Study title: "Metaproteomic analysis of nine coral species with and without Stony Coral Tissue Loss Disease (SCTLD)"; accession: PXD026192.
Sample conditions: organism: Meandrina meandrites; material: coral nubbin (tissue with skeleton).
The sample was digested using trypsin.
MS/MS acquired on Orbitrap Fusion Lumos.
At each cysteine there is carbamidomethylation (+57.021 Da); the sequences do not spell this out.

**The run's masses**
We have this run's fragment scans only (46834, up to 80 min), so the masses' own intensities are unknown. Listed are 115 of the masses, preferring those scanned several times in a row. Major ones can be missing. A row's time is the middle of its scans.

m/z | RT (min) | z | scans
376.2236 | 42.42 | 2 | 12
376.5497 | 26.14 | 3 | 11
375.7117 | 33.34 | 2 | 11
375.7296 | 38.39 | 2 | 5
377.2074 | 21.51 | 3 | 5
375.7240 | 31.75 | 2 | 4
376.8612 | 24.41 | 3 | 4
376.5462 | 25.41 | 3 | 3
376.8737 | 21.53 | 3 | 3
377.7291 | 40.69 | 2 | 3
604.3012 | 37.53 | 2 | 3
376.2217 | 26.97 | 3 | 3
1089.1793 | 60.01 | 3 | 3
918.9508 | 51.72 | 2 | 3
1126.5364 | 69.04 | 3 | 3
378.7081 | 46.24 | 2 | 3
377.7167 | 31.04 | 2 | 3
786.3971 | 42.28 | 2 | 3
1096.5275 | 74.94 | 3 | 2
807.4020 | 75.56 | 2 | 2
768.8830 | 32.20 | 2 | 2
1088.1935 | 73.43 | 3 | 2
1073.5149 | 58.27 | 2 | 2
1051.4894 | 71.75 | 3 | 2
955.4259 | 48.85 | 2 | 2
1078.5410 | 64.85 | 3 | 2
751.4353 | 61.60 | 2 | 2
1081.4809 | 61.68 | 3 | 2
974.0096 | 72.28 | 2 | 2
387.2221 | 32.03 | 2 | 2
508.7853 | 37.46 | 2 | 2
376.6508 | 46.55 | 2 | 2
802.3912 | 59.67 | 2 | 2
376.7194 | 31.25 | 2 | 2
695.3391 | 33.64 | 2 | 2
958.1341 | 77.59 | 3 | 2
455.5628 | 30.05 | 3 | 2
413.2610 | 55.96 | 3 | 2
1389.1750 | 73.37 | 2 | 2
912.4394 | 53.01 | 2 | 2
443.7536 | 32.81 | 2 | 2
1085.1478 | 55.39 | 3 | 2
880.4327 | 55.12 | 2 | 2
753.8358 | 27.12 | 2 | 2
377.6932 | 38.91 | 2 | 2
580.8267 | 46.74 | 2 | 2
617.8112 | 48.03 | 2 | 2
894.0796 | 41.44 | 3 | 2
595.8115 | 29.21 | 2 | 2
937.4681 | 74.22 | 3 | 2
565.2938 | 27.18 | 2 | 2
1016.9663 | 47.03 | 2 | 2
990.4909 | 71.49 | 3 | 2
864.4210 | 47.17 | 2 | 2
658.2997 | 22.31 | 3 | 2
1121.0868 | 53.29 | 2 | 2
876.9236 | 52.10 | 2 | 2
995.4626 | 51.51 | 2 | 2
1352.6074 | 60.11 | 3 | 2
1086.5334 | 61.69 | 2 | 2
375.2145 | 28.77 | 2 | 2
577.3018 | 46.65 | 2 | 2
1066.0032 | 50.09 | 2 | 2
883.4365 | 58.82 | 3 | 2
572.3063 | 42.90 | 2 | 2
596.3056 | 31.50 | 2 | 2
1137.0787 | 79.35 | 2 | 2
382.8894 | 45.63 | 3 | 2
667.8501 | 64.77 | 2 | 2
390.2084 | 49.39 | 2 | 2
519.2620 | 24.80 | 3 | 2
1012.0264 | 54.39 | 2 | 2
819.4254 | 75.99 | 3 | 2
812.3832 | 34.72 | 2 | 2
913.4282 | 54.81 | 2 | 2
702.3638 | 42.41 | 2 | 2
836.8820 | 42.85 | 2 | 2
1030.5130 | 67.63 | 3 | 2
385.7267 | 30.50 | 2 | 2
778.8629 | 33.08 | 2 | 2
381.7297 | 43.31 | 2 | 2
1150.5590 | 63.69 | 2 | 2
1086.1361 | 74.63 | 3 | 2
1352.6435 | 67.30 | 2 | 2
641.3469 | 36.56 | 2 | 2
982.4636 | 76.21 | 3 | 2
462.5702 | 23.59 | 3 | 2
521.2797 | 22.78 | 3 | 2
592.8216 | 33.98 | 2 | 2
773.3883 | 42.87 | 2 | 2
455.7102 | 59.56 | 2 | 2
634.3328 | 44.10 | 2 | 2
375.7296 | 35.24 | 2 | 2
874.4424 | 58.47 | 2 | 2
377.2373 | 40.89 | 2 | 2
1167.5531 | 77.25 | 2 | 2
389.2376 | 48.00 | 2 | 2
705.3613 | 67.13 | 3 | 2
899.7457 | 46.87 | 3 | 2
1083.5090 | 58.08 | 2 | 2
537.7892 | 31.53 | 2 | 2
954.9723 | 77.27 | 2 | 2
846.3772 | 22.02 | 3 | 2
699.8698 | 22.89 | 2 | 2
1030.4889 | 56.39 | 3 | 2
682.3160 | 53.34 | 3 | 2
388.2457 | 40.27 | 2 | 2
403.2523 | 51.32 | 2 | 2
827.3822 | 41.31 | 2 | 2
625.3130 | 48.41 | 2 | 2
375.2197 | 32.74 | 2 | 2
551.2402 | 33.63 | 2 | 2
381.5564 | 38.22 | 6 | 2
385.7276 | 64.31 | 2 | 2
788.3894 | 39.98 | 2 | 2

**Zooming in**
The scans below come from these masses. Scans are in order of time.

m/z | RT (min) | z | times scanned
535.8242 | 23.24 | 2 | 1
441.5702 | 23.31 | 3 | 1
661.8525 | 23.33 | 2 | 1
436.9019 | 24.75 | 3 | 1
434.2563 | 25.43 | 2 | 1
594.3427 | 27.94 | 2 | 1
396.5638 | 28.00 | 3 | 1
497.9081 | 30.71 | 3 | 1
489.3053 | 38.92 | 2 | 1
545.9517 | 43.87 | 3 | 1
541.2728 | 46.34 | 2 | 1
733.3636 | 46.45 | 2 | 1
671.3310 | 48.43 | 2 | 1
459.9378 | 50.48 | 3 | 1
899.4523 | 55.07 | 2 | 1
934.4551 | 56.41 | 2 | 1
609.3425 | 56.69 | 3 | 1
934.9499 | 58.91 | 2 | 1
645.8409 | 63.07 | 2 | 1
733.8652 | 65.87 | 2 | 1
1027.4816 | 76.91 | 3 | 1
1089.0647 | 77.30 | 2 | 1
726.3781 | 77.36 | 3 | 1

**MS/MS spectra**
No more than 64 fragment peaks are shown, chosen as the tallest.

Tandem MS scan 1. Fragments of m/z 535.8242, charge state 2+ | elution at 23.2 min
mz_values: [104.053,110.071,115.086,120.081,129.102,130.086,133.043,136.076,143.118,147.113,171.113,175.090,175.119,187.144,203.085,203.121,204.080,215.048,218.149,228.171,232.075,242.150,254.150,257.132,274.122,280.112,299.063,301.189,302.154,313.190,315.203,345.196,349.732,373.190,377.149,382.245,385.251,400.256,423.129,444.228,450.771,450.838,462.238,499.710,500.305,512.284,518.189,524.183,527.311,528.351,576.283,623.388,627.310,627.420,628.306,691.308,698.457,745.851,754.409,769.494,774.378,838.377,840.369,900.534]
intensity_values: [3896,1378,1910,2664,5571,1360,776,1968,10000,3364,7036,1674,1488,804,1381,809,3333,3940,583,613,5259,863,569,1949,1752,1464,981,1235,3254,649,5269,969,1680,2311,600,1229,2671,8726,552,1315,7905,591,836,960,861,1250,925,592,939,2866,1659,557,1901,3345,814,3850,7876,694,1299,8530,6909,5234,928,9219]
Suggested sequence: AVMAAVKPGVK (confidence 0.99)
What each peak is: 143.118 a2 | 900.534 y9 | 400.256 y4 | 769.494 y8 | 450.771 y9^2+ | 698.457 y7 | 171.113 b2 | 129.102 y1-H2O | 104.053 immonium M | 147.113 y1 | 627.420 y6 | 302.154 b3 | 528.351 y5 | 385.251 y8^2+ | 373.190 b4 | 274.122 internal-MAA | 349.732 y7^2+ | 175.090 internal-MA-CO | 203.085 internal-MA | 130.086 y1-NH3 | 444.228 b5 | 382.245 y4-H2O | 345.196 a4 | 527.311 prec-NH3^2+ | 242.150 internal-AAV | 500.305 y10^2+ | 228.171 y2-H2O | 254.150 internal-PGV

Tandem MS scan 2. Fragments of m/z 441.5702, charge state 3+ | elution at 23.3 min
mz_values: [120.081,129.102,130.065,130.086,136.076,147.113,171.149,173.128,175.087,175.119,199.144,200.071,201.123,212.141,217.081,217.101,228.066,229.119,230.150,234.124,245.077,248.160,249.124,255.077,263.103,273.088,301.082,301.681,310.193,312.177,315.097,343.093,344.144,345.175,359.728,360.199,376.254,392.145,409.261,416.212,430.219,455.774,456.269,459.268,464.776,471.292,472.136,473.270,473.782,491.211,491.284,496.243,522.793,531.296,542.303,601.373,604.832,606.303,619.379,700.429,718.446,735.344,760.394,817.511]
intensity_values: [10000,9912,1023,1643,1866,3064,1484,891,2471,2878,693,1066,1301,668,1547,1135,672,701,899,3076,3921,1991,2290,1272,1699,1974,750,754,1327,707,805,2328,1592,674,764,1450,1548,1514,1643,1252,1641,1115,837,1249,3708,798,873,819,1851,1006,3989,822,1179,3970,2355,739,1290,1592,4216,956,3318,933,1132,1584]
Suggested sequence: NFDEVVKDKTK (confidence 0.99)
What each peak is: 120.081 immonium F | 129.102 y1-H2O | 619.379 y5 | 491.284 y4 | 531.296 y9^2+ | 245.077 internal-DE | 464.776 y8-H2O^2+ | 718.446 y6 | 234.124 a2 | 147.113 y1 | 248.160 y2 | 473.782 y8^2+ | 263.103 internal-FD | 130.086 y1-NH3 | 409.261 y7^2+ | 344.144 internal-DEV | 817.511 y7 | 376.254 y3 | 217.081 internal-DE-CO | 392.145 internal-FDE | 171.149 internal-VV-CO | 310.193 y5^2+ | 201.123 internal-EV-CO | 604.832 y10^2+ | 491.211 internal-FDEV | 700.429 y6-H2O | 230.150 y2-H2O | 473.270 y4-H2O | 471.292 internal-VKDK | 359.728 y6^2+ | 301.681 y5-NH3^2+ | 601.373 y5-H2O | 229.119 internal-EV | 199.144 internal-VV | 345.175 internal-DKT

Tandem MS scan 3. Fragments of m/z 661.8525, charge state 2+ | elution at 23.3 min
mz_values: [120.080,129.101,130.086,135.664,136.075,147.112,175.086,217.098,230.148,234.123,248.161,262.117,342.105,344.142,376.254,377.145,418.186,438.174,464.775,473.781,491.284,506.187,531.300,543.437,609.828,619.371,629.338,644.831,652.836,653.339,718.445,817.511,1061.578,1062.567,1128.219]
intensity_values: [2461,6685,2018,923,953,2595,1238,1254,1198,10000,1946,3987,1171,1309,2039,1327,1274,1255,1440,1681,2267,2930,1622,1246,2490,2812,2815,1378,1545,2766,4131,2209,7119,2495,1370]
The same neutral mass as scan 2, at another charge and at about the same time. Recurring here: that scan's y2, y3, y4, y5, y6, y7, y8^2+ and y9^2+.
Suggested sequence: NFDEVVKDKTK (confidence 0.99)
What each peak is: 234.123 a2 | 1061.578 y9 | 129.101 y1-H2O | 718.445 y6 | 262.117 b2 | 506.187 b4 | 619.371 y5 | 653.339 prec-NH3^2+ | 147.112 y1 | 120.080 immonium F | 491.284 y4 | 817.511 y7 | 376.254 y3 | 130.086 y1-NH3 | 248.161 y2 | 473.781 y8^2+ | 531.300 y9^2+ | 652.836 prec-H2O^2+ | 464.775 y8-H2O^2+ | 377.145 b3 | 344.142 internal-DEV | 230.148 y2-H2O

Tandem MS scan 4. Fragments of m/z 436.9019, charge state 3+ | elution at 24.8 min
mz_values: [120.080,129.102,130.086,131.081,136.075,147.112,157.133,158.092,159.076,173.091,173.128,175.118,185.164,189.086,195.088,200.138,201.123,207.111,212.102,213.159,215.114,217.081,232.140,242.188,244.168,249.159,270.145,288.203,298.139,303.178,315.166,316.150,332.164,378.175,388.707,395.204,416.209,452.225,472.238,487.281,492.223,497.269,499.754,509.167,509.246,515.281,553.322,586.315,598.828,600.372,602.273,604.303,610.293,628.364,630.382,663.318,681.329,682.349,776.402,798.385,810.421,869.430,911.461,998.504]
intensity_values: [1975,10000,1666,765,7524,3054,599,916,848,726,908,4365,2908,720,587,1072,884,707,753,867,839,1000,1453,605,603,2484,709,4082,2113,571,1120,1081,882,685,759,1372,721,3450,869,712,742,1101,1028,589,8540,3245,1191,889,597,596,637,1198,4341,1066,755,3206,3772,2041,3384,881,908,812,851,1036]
Suggested sequence: AKN[Deamidated]TVIATGGYGR (confidence 0.90)
What each peak is: 509.246 y5 | 136.075 immonium Y | 175.118 y1 | 610.293 y6 | 681.329 y7 | 452.225 y4 | 776.402 y8-H2O | 515.281 b5 | 663.318 y7-H2O | 185.164 internal-VI-CO | 298.139 b3-NH3 | 232.140 y2 | 395.204 y3 | 315.166 b3 | 497.269 b5-H2O | 316.150 internal-N[Deamidated]TV | 200.138 b2 | 628.364 b6 | 217.081 internal-N[Deamidated]T | 158.092 y1-NH3 | 173.128 internal-TV-CO | 201.123 internal-TV | 332.164 y7-H2O^2+ | 213.159 internal-VI | 159.076 internal-TG | 215.114 y2-NH3 | 131.081 internal-TG-CO | 388.707 y8-H2O^2+ | 492.223 y5-NH3 | 173.091 internal-AT | 416.209 b4 | 189.086 internal-N[Deamidated]T-CO | 378.175 y3-NH3 | 600.372 a6

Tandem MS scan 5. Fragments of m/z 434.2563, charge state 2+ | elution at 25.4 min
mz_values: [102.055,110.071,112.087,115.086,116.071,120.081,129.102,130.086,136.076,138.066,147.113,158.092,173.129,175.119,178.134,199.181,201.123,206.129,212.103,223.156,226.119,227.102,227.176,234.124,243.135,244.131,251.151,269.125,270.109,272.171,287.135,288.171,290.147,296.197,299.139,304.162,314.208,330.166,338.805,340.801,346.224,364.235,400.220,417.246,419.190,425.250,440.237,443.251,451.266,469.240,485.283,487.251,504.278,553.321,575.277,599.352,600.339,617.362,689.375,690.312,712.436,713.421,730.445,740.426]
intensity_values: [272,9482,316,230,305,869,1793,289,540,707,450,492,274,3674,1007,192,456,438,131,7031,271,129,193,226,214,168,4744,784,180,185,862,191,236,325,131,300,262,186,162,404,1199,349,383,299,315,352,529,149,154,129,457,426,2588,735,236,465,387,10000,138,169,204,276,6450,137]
Suggested sequence: HLISIER (confidence 0.99)
What each peak is: 617.362 y5 | 110.071 immonium H | 223.156 a2 | 730.445 y6 | 251.151 b2 | 175.119 y1 | 504.278 y4 | 346.224 b3-H2O | 287.135 y2-NH3 | 158.092 y1-NH3 | 599.352 y5-H2O | 201.123 internal-IS | 487.251 y4-NH3 | 600.339 y5-NH3 | 400.220 y3-NH3 | 425.250 prec-H2O^2+ | 364.235 b3 | 296.197 internal-LIS-H2O | 112.087 immonium R-NH3 | 304.162 y2 | 417.246 y3 | 713.421 y6-NH3 | 173.129 internal-IS-CO | 102.055 immonium E | 314.208 internal-LIS | 243.135 internal-IE | 712.436 y6-H2O | 227.176 internal-LI | 199.181 internal-LI-CO | 330.166 internal-SIE | 244.131 y4-NH3^2+ | 451.266 b4 | 443.251 internal-ISIE

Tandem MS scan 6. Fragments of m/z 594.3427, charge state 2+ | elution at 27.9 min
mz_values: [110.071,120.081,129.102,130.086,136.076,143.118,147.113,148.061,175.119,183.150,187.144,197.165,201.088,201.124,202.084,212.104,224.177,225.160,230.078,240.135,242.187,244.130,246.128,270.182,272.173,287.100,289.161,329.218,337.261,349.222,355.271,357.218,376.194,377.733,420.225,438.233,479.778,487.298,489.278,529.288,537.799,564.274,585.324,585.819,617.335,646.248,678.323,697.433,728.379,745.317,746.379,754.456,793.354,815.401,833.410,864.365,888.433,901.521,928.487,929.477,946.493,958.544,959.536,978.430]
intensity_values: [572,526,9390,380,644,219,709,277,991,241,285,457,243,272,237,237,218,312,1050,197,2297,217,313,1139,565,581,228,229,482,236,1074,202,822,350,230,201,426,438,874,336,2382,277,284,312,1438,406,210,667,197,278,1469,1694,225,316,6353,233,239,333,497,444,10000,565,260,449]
Suggested sequence: LKLSEQLSGGR (confidence 0.99)
What each peak is: 946.493 y9 | 833.410 y8 | 537.799 y10^2+ | 242.187 b2 | 746.379 y7 | 617.335 y6 | 355.271 b3 | 175.119 y1 | 489.278 y5 | 376.194 y4 | 928.487 y9-H2O | 337.261 b3-H2O | 929.477 y9-NH3 | 529.288 y10-NH3^2+ | 815.401 y8-H2O | 225.160 b2-NH3 | 201.124 internal-LS | 202.084 internal-SGG | 329.218 internal-KLS | 289.161 y3 | 224.177 b2-H2O

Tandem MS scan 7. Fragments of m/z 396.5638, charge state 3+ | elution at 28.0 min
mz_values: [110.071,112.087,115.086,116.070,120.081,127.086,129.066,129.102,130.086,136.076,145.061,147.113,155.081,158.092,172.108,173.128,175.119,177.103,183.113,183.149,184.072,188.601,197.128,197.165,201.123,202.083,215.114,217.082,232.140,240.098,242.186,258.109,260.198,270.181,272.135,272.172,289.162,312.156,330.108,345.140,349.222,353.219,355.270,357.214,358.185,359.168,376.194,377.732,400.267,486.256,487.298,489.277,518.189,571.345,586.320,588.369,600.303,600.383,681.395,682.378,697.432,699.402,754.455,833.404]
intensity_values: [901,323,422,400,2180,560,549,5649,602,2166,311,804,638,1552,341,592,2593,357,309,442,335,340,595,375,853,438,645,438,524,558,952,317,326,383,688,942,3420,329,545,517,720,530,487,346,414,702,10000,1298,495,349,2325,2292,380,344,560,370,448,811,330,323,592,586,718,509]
The same neutral mass as scan 6, in a different charge state and at about the same time. Recurring here: that scan's b2, b3, y1, y3, y4, y5 and y8.
Suggested sequence: LKLSEQLSGGR (confidence 0.98)
What each peak is: 376.194 y4 | 289.162 y3 | 175.119 y1 | 489.277 y5 | 158.092 y1-NH3 | 242.186 b2 | 201.123 internal-LS | 359.168 y4-NH3 | 272.135 y3-NH3 | 215.114 y2-NH3 | 173.128 internal-LS-CO | 699.402 b6 | 240.098 internal-EQ-H2O | 232.140 y2 | 345.140 internal-SEQ | 833.404 y8 | 355.270 b3 | 217.082 internal-SE | 202.083 internal-SGG | 358.185 y4-H2O | 571.345 b5 | 188.601 y4^2+ | 184.072 internal-SGG-H2O | 681.395 b6-H2O | 682.378 b6-NH3 | 112.087 immonium R-NH3 | 258.109 internal-EQ | 145.061 internal-SG | 183.113 internal-LS-H2O

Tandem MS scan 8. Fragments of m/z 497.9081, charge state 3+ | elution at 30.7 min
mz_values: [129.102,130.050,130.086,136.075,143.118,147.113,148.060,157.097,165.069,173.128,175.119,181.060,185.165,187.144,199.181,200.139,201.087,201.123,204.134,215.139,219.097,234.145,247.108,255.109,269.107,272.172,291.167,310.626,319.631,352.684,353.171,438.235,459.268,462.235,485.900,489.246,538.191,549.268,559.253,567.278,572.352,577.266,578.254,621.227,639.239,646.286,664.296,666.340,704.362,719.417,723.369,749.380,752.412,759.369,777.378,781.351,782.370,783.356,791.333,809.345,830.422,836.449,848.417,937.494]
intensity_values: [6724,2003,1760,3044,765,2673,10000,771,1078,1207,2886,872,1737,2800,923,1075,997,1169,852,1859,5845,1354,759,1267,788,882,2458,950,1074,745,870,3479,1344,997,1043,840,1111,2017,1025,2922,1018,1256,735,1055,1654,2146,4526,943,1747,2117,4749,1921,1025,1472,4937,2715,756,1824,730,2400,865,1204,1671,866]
Suggested sequence: QDSSHTIGVEFGSK (confidence 0.99)
What each peak is: 129.102 y1-H2O | 723.369 y7 | 664.296 b13-H2O^2+ | 438.235 y4 | 567.278 y5 | 147.113 y1 | 291.167 y3 | 809.345 b8-NH3 | 549.268 y5-H2O | 130.086 y1-NH3 | 639.239 b6-NH3 | 234.145 y2 | 836.449 y8 | 538.191 b5-NH3 | 319.631 b6-H2O^2+ | 666.340 y6 | 937.494 y9 | 269.107 b5-H2O^2+

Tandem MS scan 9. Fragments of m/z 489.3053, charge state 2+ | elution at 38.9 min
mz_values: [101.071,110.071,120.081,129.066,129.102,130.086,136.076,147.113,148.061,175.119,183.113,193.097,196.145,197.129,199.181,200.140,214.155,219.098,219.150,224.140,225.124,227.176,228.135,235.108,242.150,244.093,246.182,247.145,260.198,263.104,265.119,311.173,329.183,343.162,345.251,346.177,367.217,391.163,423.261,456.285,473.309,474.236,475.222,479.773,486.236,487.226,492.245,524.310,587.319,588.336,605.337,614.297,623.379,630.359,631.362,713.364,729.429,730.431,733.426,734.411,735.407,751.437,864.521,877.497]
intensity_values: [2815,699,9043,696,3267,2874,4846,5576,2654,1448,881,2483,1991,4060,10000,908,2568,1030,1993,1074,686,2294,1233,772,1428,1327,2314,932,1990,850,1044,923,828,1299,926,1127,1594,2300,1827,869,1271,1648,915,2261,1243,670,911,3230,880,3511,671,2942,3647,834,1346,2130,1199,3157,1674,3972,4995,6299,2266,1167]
Suggested sequence: unknown

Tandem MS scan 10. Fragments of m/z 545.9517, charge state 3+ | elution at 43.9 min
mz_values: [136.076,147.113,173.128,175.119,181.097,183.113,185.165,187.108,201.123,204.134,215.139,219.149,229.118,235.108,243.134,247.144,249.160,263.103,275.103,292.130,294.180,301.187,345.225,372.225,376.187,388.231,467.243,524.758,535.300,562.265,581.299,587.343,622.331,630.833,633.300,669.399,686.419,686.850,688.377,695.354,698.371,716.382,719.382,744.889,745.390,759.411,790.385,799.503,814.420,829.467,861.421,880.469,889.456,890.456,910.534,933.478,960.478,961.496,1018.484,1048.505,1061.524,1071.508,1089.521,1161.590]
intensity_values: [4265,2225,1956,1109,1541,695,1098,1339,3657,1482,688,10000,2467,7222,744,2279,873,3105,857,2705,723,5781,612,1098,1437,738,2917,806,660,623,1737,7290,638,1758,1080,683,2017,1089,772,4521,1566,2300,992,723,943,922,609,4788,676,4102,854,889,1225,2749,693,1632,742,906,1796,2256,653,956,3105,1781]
Suggested sequence: FVEVIDFREEAPGK (confidence 0.99)
What each peak is: 219.149 a2 | 301.187 y3 | 695.354 y12^2+ | 467.243 y8^2+ | 247.144 b2 | 1048.505 y9 | 147.113 y1 | 1161.590 y10 | 630.833 y11^2+ | 581.299 y10^2+ | 933.478 y8 | 204.134 y2 | 376.187 b3 | 187.108 y2-NH3 | 372.225 y4 | 745.390 y13^2+ isotope | 524.758 y9^2+ | 744.889 y13^2+ | 562.265 internal-FREE

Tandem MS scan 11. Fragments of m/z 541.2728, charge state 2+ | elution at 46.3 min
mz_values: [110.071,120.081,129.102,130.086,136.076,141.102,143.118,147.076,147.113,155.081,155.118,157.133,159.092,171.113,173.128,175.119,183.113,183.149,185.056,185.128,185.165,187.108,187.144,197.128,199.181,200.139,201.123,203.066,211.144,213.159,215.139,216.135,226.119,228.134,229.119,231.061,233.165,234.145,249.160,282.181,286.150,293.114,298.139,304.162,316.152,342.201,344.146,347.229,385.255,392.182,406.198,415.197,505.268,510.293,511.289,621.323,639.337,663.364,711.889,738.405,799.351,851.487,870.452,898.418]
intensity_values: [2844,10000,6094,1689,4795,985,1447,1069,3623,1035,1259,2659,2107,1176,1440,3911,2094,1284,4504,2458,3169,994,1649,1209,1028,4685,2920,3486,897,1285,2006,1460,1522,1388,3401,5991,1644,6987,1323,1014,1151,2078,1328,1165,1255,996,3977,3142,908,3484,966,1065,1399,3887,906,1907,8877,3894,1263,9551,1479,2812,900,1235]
Suggested sequence: DDLVEYISK (confidence 0.99)
What each peak is: 738.405 y6 | 639.337 y5 | 234.145 y2 | 129.102 y1-H2O | 231.061 b2 | 136.076 immonium Y | 344.146 b3 | 510.293 y4 | 147.113 y1 | 203.066 a2 | 392.182 internal-VEY | 347.229 y3 | 851.487 y7 | 621.323 y5-H2O | 130.086 y1-NH3 | 216.135 y2-H2O | 505.268 internal-LVEY | 316.152 a3 | 342.201 internal-LVE | 406.198 internal-EYI

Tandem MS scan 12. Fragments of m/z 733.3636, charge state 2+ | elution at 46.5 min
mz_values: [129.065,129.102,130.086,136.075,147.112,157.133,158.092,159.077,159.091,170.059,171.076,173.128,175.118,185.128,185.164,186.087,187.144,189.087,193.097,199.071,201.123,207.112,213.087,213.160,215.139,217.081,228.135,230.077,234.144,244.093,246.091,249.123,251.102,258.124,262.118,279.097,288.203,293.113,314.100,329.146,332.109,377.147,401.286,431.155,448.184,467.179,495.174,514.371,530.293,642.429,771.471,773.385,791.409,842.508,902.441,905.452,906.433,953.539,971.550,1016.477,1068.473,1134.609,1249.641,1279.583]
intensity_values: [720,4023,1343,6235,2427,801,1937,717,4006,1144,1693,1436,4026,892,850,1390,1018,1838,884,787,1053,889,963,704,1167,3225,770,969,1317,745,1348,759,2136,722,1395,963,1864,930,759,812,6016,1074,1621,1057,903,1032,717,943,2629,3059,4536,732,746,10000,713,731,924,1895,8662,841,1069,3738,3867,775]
Suggested sequence: TDDYEAEQLIIR (confidence 0.99)
What each peak is: 842.508 y7 | 971.550 y8 | 136.075 immonium Y | 332.109 b3 | 771.471 y6 | 175.118 y1 | 1249.641 y10 | 1134.609 y9 | 217.081 b2 | 642.429 y5 | 251.102 internal-DY-CO | 158.092 y1-NH3 | 953.539 y8-H2O | 288.203 y2 | 189.087 a2 | 401.286 y3 | 467.179 a4 | 279.097 internal-DY | 514.371 y4 | 293.113 internal-YE | 329.146 internal-AEQ | 199.071 b2-H2O | 314.100 b3-H2O | 495.174 b4

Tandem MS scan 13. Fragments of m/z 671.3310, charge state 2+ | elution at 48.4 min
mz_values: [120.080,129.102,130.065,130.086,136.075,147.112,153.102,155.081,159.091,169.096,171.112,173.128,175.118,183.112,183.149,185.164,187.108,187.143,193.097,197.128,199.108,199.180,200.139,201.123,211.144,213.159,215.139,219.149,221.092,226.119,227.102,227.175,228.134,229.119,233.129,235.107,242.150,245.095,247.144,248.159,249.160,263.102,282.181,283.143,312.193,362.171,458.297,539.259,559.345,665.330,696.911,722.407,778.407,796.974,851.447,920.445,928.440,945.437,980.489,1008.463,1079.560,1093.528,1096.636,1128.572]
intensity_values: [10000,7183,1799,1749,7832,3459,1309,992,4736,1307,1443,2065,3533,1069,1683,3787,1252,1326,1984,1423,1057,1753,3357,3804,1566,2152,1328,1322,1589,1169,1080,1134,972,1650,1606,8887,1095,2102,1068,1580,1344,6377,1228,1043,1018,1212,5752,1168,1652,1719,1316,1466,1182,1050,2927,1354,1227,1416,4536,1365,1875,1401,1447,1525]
Suggested sequence: DFVEEYTPLTK (confidence 0.99)
What each peak is: 120.080 immonium F | 235.107 a2 | 136.075 immonium Y | 129.102 y1-H2O | 263.102 b2 | 458.297 y4 | 980.489 y8 | 201.123 internal-VE-CO | 147.112 y1 | 851.447 y7 | 1079.560 y9 | 130.086 y1-NH3 | 183.149 internal-PL-CO | 559.345 y5 | 229.119 internal-VE | 248.159 y2 | 211.144 internal-PL | 722.407 y6 | 171.112 internal-TP-CO | 197.128 internal-LT-H2O | 215.139 internal-LT | 187.143 internal-LT-CO | 219.149 internal-FV-CO | 362.171 b3 | 247.144 internal-FV | 199.108 internal-TP | 312.193 internal-TPL

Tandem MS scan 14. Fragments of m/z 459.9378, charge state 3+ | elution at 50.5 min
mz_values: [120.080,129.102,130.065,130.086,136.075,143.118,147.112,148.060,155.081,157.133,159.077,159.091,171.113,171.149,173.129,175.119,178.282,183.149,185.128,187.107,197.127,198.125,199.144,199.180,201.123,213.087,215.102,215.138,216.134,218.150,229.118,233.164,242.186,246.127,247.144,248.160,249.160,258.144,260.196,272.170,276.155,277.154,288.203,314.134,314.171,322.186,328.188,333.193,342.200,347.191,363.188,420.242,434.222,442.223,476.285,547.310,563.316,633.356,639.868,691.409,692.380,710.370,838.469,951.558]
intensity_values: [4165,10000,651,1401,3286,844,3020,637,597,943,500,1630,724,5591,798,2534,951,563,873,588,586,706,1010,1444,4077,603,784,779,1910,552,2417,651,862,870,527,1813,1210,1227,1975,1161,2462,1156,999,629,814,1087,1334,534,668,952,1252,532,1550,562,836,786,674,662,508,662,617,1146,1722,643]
Suggested sequence: VVDLIKYIASKE (confidence 0.99)
What each peak is: 171.149 a2 | 136.075 immonium Y | 276.155 y2 | 838.469 y7 | 434.222 y4 | 328.188 internal-VDL | 363.188 y3 | 258.144 y2-H2O | 710.370 y6 | 199.144 b2 | 476.285 y8^2+ | 314.171 b3 | 547.310 y5 | 342.200 internal-DLI | 951.558 y8 | 148.060 y1 | 639.868 y11^2+

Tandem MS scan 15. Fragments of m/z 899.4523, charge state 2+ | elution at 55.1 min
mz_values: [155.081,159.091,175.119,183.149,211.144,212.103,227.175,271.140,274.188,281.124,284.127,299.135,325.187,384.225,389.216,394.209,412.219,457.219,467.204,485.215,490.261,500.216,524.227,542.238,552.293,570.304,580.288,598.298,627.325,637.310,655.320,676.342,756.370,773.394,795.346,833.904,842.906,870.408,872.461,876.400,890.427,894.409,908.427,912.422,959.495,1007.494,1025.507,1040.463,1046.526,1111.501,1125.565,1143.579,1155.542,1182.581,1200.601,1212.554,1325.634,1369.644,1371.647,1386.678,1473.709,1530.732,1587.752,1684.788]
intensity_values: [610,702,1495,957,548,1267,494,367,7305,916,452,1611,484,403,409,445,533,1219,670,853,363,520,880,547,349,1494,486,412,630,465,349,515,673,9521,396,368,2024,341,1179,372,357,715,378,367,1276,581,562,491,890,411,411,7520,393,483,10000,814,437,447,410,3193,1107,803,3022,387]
Suggested sequence: LPGGSWGPSSVPWTDVR (confidence 0.99)
What each peak is: 1200.601 y11 | 773.394 y6 | 1143.579 y10 | 274.188 y2 | 1386.678 y12 | 1587.752 y15 | 842.906 y16^2+ | 299.135 internal-PGGS | 175.119 y1 | 570.304 a6 | 959.495 y8 | 212.103 internal-PGG | 872.461 y7 | 1473.709 y13 | 183.149 a2 | 1046.526 y9 | 485.215 internal-PGGSW | 1530.732 y14 | 159.091 immonium W | 756.370 y6-NH3 | 627.325 a7 | 155.081 internal-PG | 1007.494 b11-H2O | 1025.507 b11 | 211.144 b2 | 542.238 internal-PGGSWG | 412.219 b5 | 500.216 internal-PWTD | 676.342 y5 | 580.288 b6-H2O | 325.187 b4 | 1182.581 y11-H2O | 637.310 b7-H2O | 1369.644 y12-NH3 | 394.209 b5-H2O | 598.298 b6 | 1125.565 y10-H2O | 389.216 y3 | 384.225 a5 | 908.427 b10-H2O | 833.904 y16-H2O^2+ | 490.261 y4 | 655.320 b7

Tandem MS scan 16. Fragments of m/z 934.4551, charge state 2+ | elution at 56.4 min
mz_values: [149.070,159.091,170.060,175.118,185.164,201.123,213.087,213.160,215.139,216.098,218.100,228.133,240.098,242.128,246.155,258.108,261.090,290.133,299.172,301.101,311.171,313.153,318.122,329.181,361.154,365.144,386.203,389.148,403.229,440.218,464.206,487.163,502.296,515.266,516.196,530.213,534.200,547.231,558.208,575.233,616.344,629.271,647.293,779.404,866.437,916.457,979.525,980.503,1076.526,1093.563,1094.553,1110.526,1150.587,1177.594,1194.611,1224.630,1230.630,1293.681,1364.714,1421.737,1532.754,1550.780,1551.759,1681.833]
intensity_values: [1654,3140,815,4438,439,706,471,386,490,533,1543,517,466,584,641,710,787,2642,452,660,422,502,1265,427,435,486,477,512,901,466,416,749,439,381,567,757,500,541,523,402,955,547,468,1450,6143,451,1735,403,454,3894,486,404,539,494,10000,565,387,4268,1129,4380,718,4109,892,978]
Suggested sequence: WMEGAVTNISYNVLDR (confidence 0.99)
What each peak is: 1194.611 y10 | 866.437 y7 | 175.118 y1 | 1421.737 y13 | 1293.681 y11 | 1550.780 y14 | 1093.563 y9 | 159.091 immonium W | 290.133 a2 | 979.525 y8 | 779.404 y6 | 1364.714 y12 | 1681.833 y15 | 616.344 y5 | 403.229 y3 | 261.090 internal-ME | 1532.754 y14-H2O | 258.108 internal-EGA | 201.123 internal-VT | 547.231 a5 | 216.098 internal-TN | 228.133 internal-NI | 389.148 internal-MEGA | 1177.594 y10-NH3 | 365.144 internal-SYN | 386.203 y3-NH3 | 240.098 internal-EGA-H2O | 1076.526 y9-NH3 | 502.296 y4 | 185.164 internal-VL-CO | 329.181 internal-TNI | 311.171 internal-TNI-H2O | 575.233 b5 | 213.160 internal-VL

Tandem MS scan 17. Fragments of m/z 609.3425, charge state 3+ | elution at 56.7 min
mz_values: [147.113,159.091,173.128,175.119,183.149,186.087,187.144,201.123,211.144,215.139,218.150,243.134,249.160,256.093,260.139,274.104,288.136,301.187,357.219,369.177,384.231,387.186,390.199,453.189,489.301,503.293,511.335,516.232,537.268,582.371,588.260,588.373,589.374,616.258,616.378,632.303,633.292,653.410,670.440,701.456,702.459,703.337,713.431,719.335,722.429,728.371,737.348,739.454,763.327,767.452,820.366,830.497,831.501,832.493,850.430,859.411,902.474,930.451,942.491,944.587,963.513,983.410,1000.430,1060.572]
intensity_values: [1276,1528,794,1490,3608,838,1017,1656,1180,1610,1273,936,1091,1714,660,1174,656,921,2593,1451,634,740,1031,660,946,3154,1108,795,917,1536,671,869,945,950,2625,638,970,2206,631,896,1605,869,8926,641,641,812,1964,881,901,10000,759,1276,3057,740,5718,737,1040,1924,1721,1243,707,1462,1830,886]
Suggested sequence: RQLLAANPILEAFGNAK (confidence 0.70)
What each peak is: 767.452 b7 | 653.410 b6 | 201.123 y2-NH3 | 582.371 b5 | 147.113 y1 | 218.150 y2 | 511.335 b4 | 489.301 b9^2+ | 739.454 a7 | 719.335 y7-NH3 | 384.231 b7^2+

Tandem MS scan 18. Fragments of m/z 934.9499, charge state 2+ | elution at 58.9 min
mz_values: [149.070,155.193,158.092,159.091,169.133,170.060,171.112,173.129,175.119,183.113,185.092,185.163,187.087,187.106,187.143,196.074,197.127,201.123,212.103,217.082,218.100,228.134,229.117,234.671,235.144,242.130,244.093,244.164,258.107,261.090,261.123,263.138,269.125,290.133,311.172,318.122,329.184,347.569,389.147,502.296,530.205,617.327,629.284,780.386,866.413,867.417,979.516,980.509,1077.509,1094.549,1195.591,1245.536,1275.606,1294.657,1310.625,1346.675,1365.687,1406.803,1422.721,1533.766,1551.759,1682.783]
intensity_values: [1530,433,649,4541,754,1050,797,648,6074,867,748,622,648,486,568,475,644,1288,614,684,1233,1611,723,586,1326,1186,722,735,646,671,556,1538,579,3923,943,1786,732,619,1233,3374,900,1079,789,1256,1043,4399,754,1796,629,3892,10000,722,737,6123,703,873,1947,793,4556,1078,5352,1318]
Compared with scan 16, this peptide measures about 0.99 Da heavier. Recurring here: scan 16's y1 and y4. Shifted by that mass: scan 16's y5 to 617.327, y6 to 780.386, y7 to 867.417, y8 to 980.509, y9 to 1094.549.
Suggested sequence: WMEGAVTNISYN[Deamidated]VLDR (confidence 0.99)
What each peak is: 1195.591 y10 | 1294.657 y11 | 175.119 y1 | 1551.759 y14 | 1422.721 y13 | 159.091 immonium W | 867.417 y7 | 290.133 a2 | 1094.549 y9 | 502.296 y4 | 1365.687 y12 | 980.509 y8 | 318.122 b2 | 228.134 internal-NI | 1682.783 y15 | 201.123 internal-VT | 780.386 y6 | 389.147 internal-MEGA | 617.327 y5 | 1533.766 y14-H2O | 311.172 internal-TNI-H2O | 183.113 internal-VT-H2O | 171.112 internal-AV | 329.184 internal-TNI | 229.117 internal-LD | 261.090 internal-ME | 158.092 y1-NH3 | 173.129 internal-VT-CO | 258.107 internal-EGA | 1077.509 y9-NH3

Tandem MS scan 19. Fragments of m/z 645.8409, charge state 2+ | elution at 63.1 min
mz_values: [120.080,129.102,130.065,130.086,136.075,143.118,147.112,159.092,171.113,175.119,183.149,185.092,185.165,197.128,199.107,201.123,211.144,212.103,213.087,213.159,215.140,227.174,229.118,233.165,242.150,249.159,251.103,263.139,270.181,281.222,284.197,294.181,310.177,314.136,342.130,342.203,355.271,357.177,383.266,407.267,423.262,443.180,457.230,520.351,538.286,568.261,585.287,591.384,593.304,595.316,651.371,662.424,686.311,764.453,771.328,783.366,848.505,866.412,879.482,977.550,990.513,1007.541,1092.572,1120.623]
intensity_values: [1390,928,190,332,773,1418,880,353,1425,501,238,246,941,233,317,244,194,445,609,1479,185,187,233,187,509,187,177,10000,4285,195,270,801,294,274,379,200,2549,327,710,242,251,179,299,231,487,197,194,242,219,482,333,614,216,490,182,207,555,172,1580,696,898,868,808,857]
Suggested sequence: TPDEWAALIFK (confidence 0.99)
What each peak is: 171.113 a2 | 120.080 immonium F | 129.102 y1-H2O | 147.112 y1 | 1092.572 y9 | 294.181 y2 | 977.550 y8 | 662.424 y6 | 848.505 y7 | 538.286 y9-NH3^2+ | 595.316 y10^2+ | 342.130 internal-PDE | 159.092 immonium W | 130.086 y1-NH3 | 199.107 b2 | 314.136 b3 | 407.267 y3 | 591.384 y5 | 520.351 y4 | 771.328 b7 | 443.180 b4 | 866.412 b8-H2O

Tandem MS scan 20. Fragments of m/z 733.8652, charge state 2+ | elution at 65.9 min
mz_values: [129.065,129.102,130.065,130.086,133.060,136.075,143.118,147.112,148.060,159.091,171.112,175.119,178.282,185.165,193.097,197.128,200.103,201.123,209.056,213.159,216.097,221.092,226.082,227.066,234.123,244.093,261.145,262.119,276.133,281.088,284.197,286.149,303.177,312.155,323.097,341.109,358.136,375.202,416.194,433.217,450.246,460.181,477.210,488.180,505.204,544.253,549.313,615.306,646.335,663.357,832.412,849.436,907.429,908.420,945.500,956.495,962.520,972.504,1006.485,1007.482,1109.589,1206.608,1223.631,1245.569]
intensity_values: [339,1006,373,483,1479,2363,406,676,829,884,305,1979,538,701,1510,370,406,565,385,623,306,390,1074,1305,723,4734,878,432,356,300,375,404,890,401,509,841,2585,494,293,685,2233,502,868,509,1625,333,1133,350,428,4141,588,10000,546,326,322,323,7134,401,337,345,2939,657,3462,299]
Suggested sequence: DQNFLWNVFQR (confidence 0.99)
What each peak is: 849.436 y6 | 962.520 y7 | 244.093 b2 | 663.357 y5 | 1223.631 y9 | 1109.589 y8 | 358.136 b3 | 450.246 y3 | 175.119 y1 | 505.204 b4 | 227.066 b2-NH3 | 549.313 y4 | 226.082 b2-H2O | 303.177 y2 | 159.091 immonium W | 477.210 a4 | 341.109 b3-NH3 | 234.123 internal-NF-CO | 433.217 y3-NH3 | 1206.608 y9-NH3 | 832.412 y6-NH3 | 488.180 b4-NH3 | 375.202 internal-NFL | 262.119 internal-NF | 646.335 y5-NH3 | 286.149 y2-NH3 | 276.133 internal-FQ | 945.500 y7-NH3 | 216.097 a2

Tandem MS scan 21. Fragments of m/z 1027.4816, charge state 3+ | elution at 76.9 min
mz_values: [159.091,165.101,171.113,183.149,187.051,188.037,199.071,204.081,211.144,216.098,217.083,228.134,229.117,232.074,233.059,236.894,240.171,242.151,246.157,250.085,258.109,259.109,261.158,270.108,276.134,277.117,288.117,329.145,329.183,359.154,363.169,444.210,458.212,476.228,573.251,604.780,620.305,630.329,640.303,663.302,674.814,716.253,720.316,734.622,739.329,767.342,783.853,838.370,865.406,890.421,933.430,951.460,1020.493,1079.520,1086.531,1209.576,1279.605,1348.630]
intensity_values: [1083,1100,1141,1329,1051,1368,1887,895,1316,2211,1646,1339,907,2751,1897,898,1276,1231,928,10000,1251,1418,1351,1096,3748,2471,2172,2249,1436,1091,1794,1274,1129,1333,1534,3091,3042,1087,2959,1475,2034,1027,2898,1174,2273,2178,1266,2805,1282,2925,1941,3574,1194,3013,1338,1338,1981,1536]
Suggested sequence: FQSSAVM[Oxidation]ALQEASEAYLVGLFEDTNLCA (confidence 0.90)
What each peak is: 250.085 y2 | 276.134 b2 | 951.460 b9 | 620.305 b6 | 1079.520 b10 | 838.370 b8 | 232.074 y2-H2O | 329.145 internal-QEA | 767.342 b7 | 288.117 internal-EAS | 1279.605 b12 | 363.169 b3 | 1348.630 b13-H2O | 329.183 internal-TNL | 259.109 b2-NH3 | 444.210 internal-DTNL | 270.108 internal-EAS-H2O | 359.154 internal-ASEA

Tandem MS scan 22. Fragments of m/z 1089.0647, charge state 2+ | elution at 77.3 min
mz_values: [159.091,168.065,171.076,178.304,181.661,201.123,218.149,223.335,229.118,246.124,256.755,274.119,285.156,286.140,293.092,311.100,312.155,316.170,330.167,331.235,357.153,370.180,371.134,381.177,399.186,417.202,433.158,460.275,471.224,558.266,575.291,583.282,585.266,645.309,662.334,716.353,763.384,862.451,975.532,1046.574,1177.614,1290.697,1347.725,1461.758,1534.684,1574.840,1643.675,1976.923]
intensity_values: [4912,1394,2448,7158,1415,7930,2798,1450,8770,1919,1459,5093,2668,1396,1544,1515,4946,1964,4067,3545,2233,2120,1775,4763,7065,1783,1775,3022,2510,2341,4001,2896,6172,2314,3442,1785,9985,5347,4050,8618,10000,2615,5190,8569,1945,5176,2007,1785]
Suggested sequence: DLTSWINGIMALVTSDELAK (confidence 0.99)
What each peak is: 1177.614 y11 | 763.384 y7 | 229.118 b2 | 1046.574 y10 | 1461.758 y14 | 201.123 a2 | 399.186 b4-H2O | 585.266 b5-H2O | 862.451 y8 | 1347.725 y13 | 1574.840 y15 | 274.119 internal-SW | 312.155 b3-H2O | 159.091 immonium W | 330.167 b3 | 975.532 y9 | 331.235 y3 | 662.334 y6 | 460.275 y4 | 218.149 y2 | 285.156 internal-ING | 1290.697 y12 | 645.309 y6-NH3 | 316.170 internal-IMA | 246.124 internal-SW-CO | 716.353 b6 | 417.202 b4 | 433.158 internal-TSDE

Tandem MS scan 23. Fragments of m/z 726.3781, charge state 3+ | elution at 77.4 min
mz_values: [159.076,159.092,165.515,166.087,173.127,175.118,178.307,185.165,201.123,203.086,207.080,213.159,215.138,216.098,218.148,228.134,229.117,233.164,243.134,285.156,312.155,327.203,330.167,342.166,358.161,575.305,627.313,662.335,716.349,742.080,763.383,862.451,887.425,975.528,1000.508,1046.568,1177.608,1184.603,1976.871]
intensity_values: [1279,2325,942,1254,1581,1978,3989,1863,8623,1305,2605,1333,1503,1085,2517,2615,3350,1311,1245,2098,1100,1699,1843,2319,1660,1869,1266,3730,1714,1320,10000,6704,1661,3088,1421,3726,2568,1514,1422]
The same neutral mass as scan 22, at another charge and at about the same time. Shared peaks include scan 22's b6, y2, y6, y7, y8, y9, y10 and y11.
Suggested sequence: DLTSWINGIMALVTSDELAK (confidence 0.99)
What each peak is: 763.383 y7 | 201.123 a2 | 862.451 y8 | 662.335 y6 | 1046.568 y10 | 229.117 b2 | 975.528 y9 | 228.134 internal-IN | 1177.608 y11 | 218.148 y2 | 159.092 immonium W | 285.156 internal-ING | 575.305 y5 | 185.165 internal-LV-CO | 330.167 b3 | 716.349 b6 | 887.425 b8 | 358.161 internal-DEL | 215.138 internal-LT | 1000.508 b9 | 213.159 internal-LV | 203.086 internal-MA | 243.134 internal-EL | 312.155 b3-H2O

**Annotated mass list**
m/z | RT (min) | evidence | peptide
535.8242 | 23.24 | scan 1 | AVMAAVKPGVK
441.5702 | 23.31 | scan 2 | NFDEVVKDKTK
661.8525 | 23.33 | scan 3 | NFDEVVKDKTK
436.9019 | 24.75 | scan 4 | AKN[Deamidated]TVIATGGYGR
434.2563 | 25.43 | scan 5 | HLISIER
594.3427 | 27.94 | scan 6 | LKLSEQLSGGR
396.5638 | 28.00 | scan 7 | LKLSEQLSGGR
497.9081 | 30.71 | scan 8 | QDSSHTIGVEFGSK
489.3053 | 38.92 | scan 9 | unknown
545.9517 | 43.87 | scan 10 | FVEVIDFREEAPGK
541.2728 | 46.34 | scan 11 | DDLVEYISK
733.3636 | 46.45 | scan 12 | TDDYEAEQLIIR
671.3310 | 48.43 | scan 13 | DFVEEYTPLTK
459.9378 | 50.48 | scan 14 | VVDLIKYIASKE
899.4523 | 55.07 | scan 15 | LPGGSWGPSSVPWTDVR
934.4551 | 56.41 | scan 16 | WMEGAVTNISYNVLDR
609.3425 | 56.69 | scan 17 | RQLLAANPILEAFGNAK (uncertain)
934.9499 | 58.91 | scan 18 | WMEGAVTNISYN[Deamidated]VLDR
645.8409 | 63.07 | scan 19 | TPDEWAALIFK
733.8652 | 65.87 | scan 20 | DQNFLWNVFQR
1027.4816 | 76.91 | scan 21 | FQSSAVM[Oxidation]ALQEASEAYLVGLFEDTNLCA
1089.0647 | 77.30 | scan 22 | DLTSWINGIMALVTSDELAK
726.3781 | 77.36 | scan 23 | DLTSWINGIMALVTSDELAK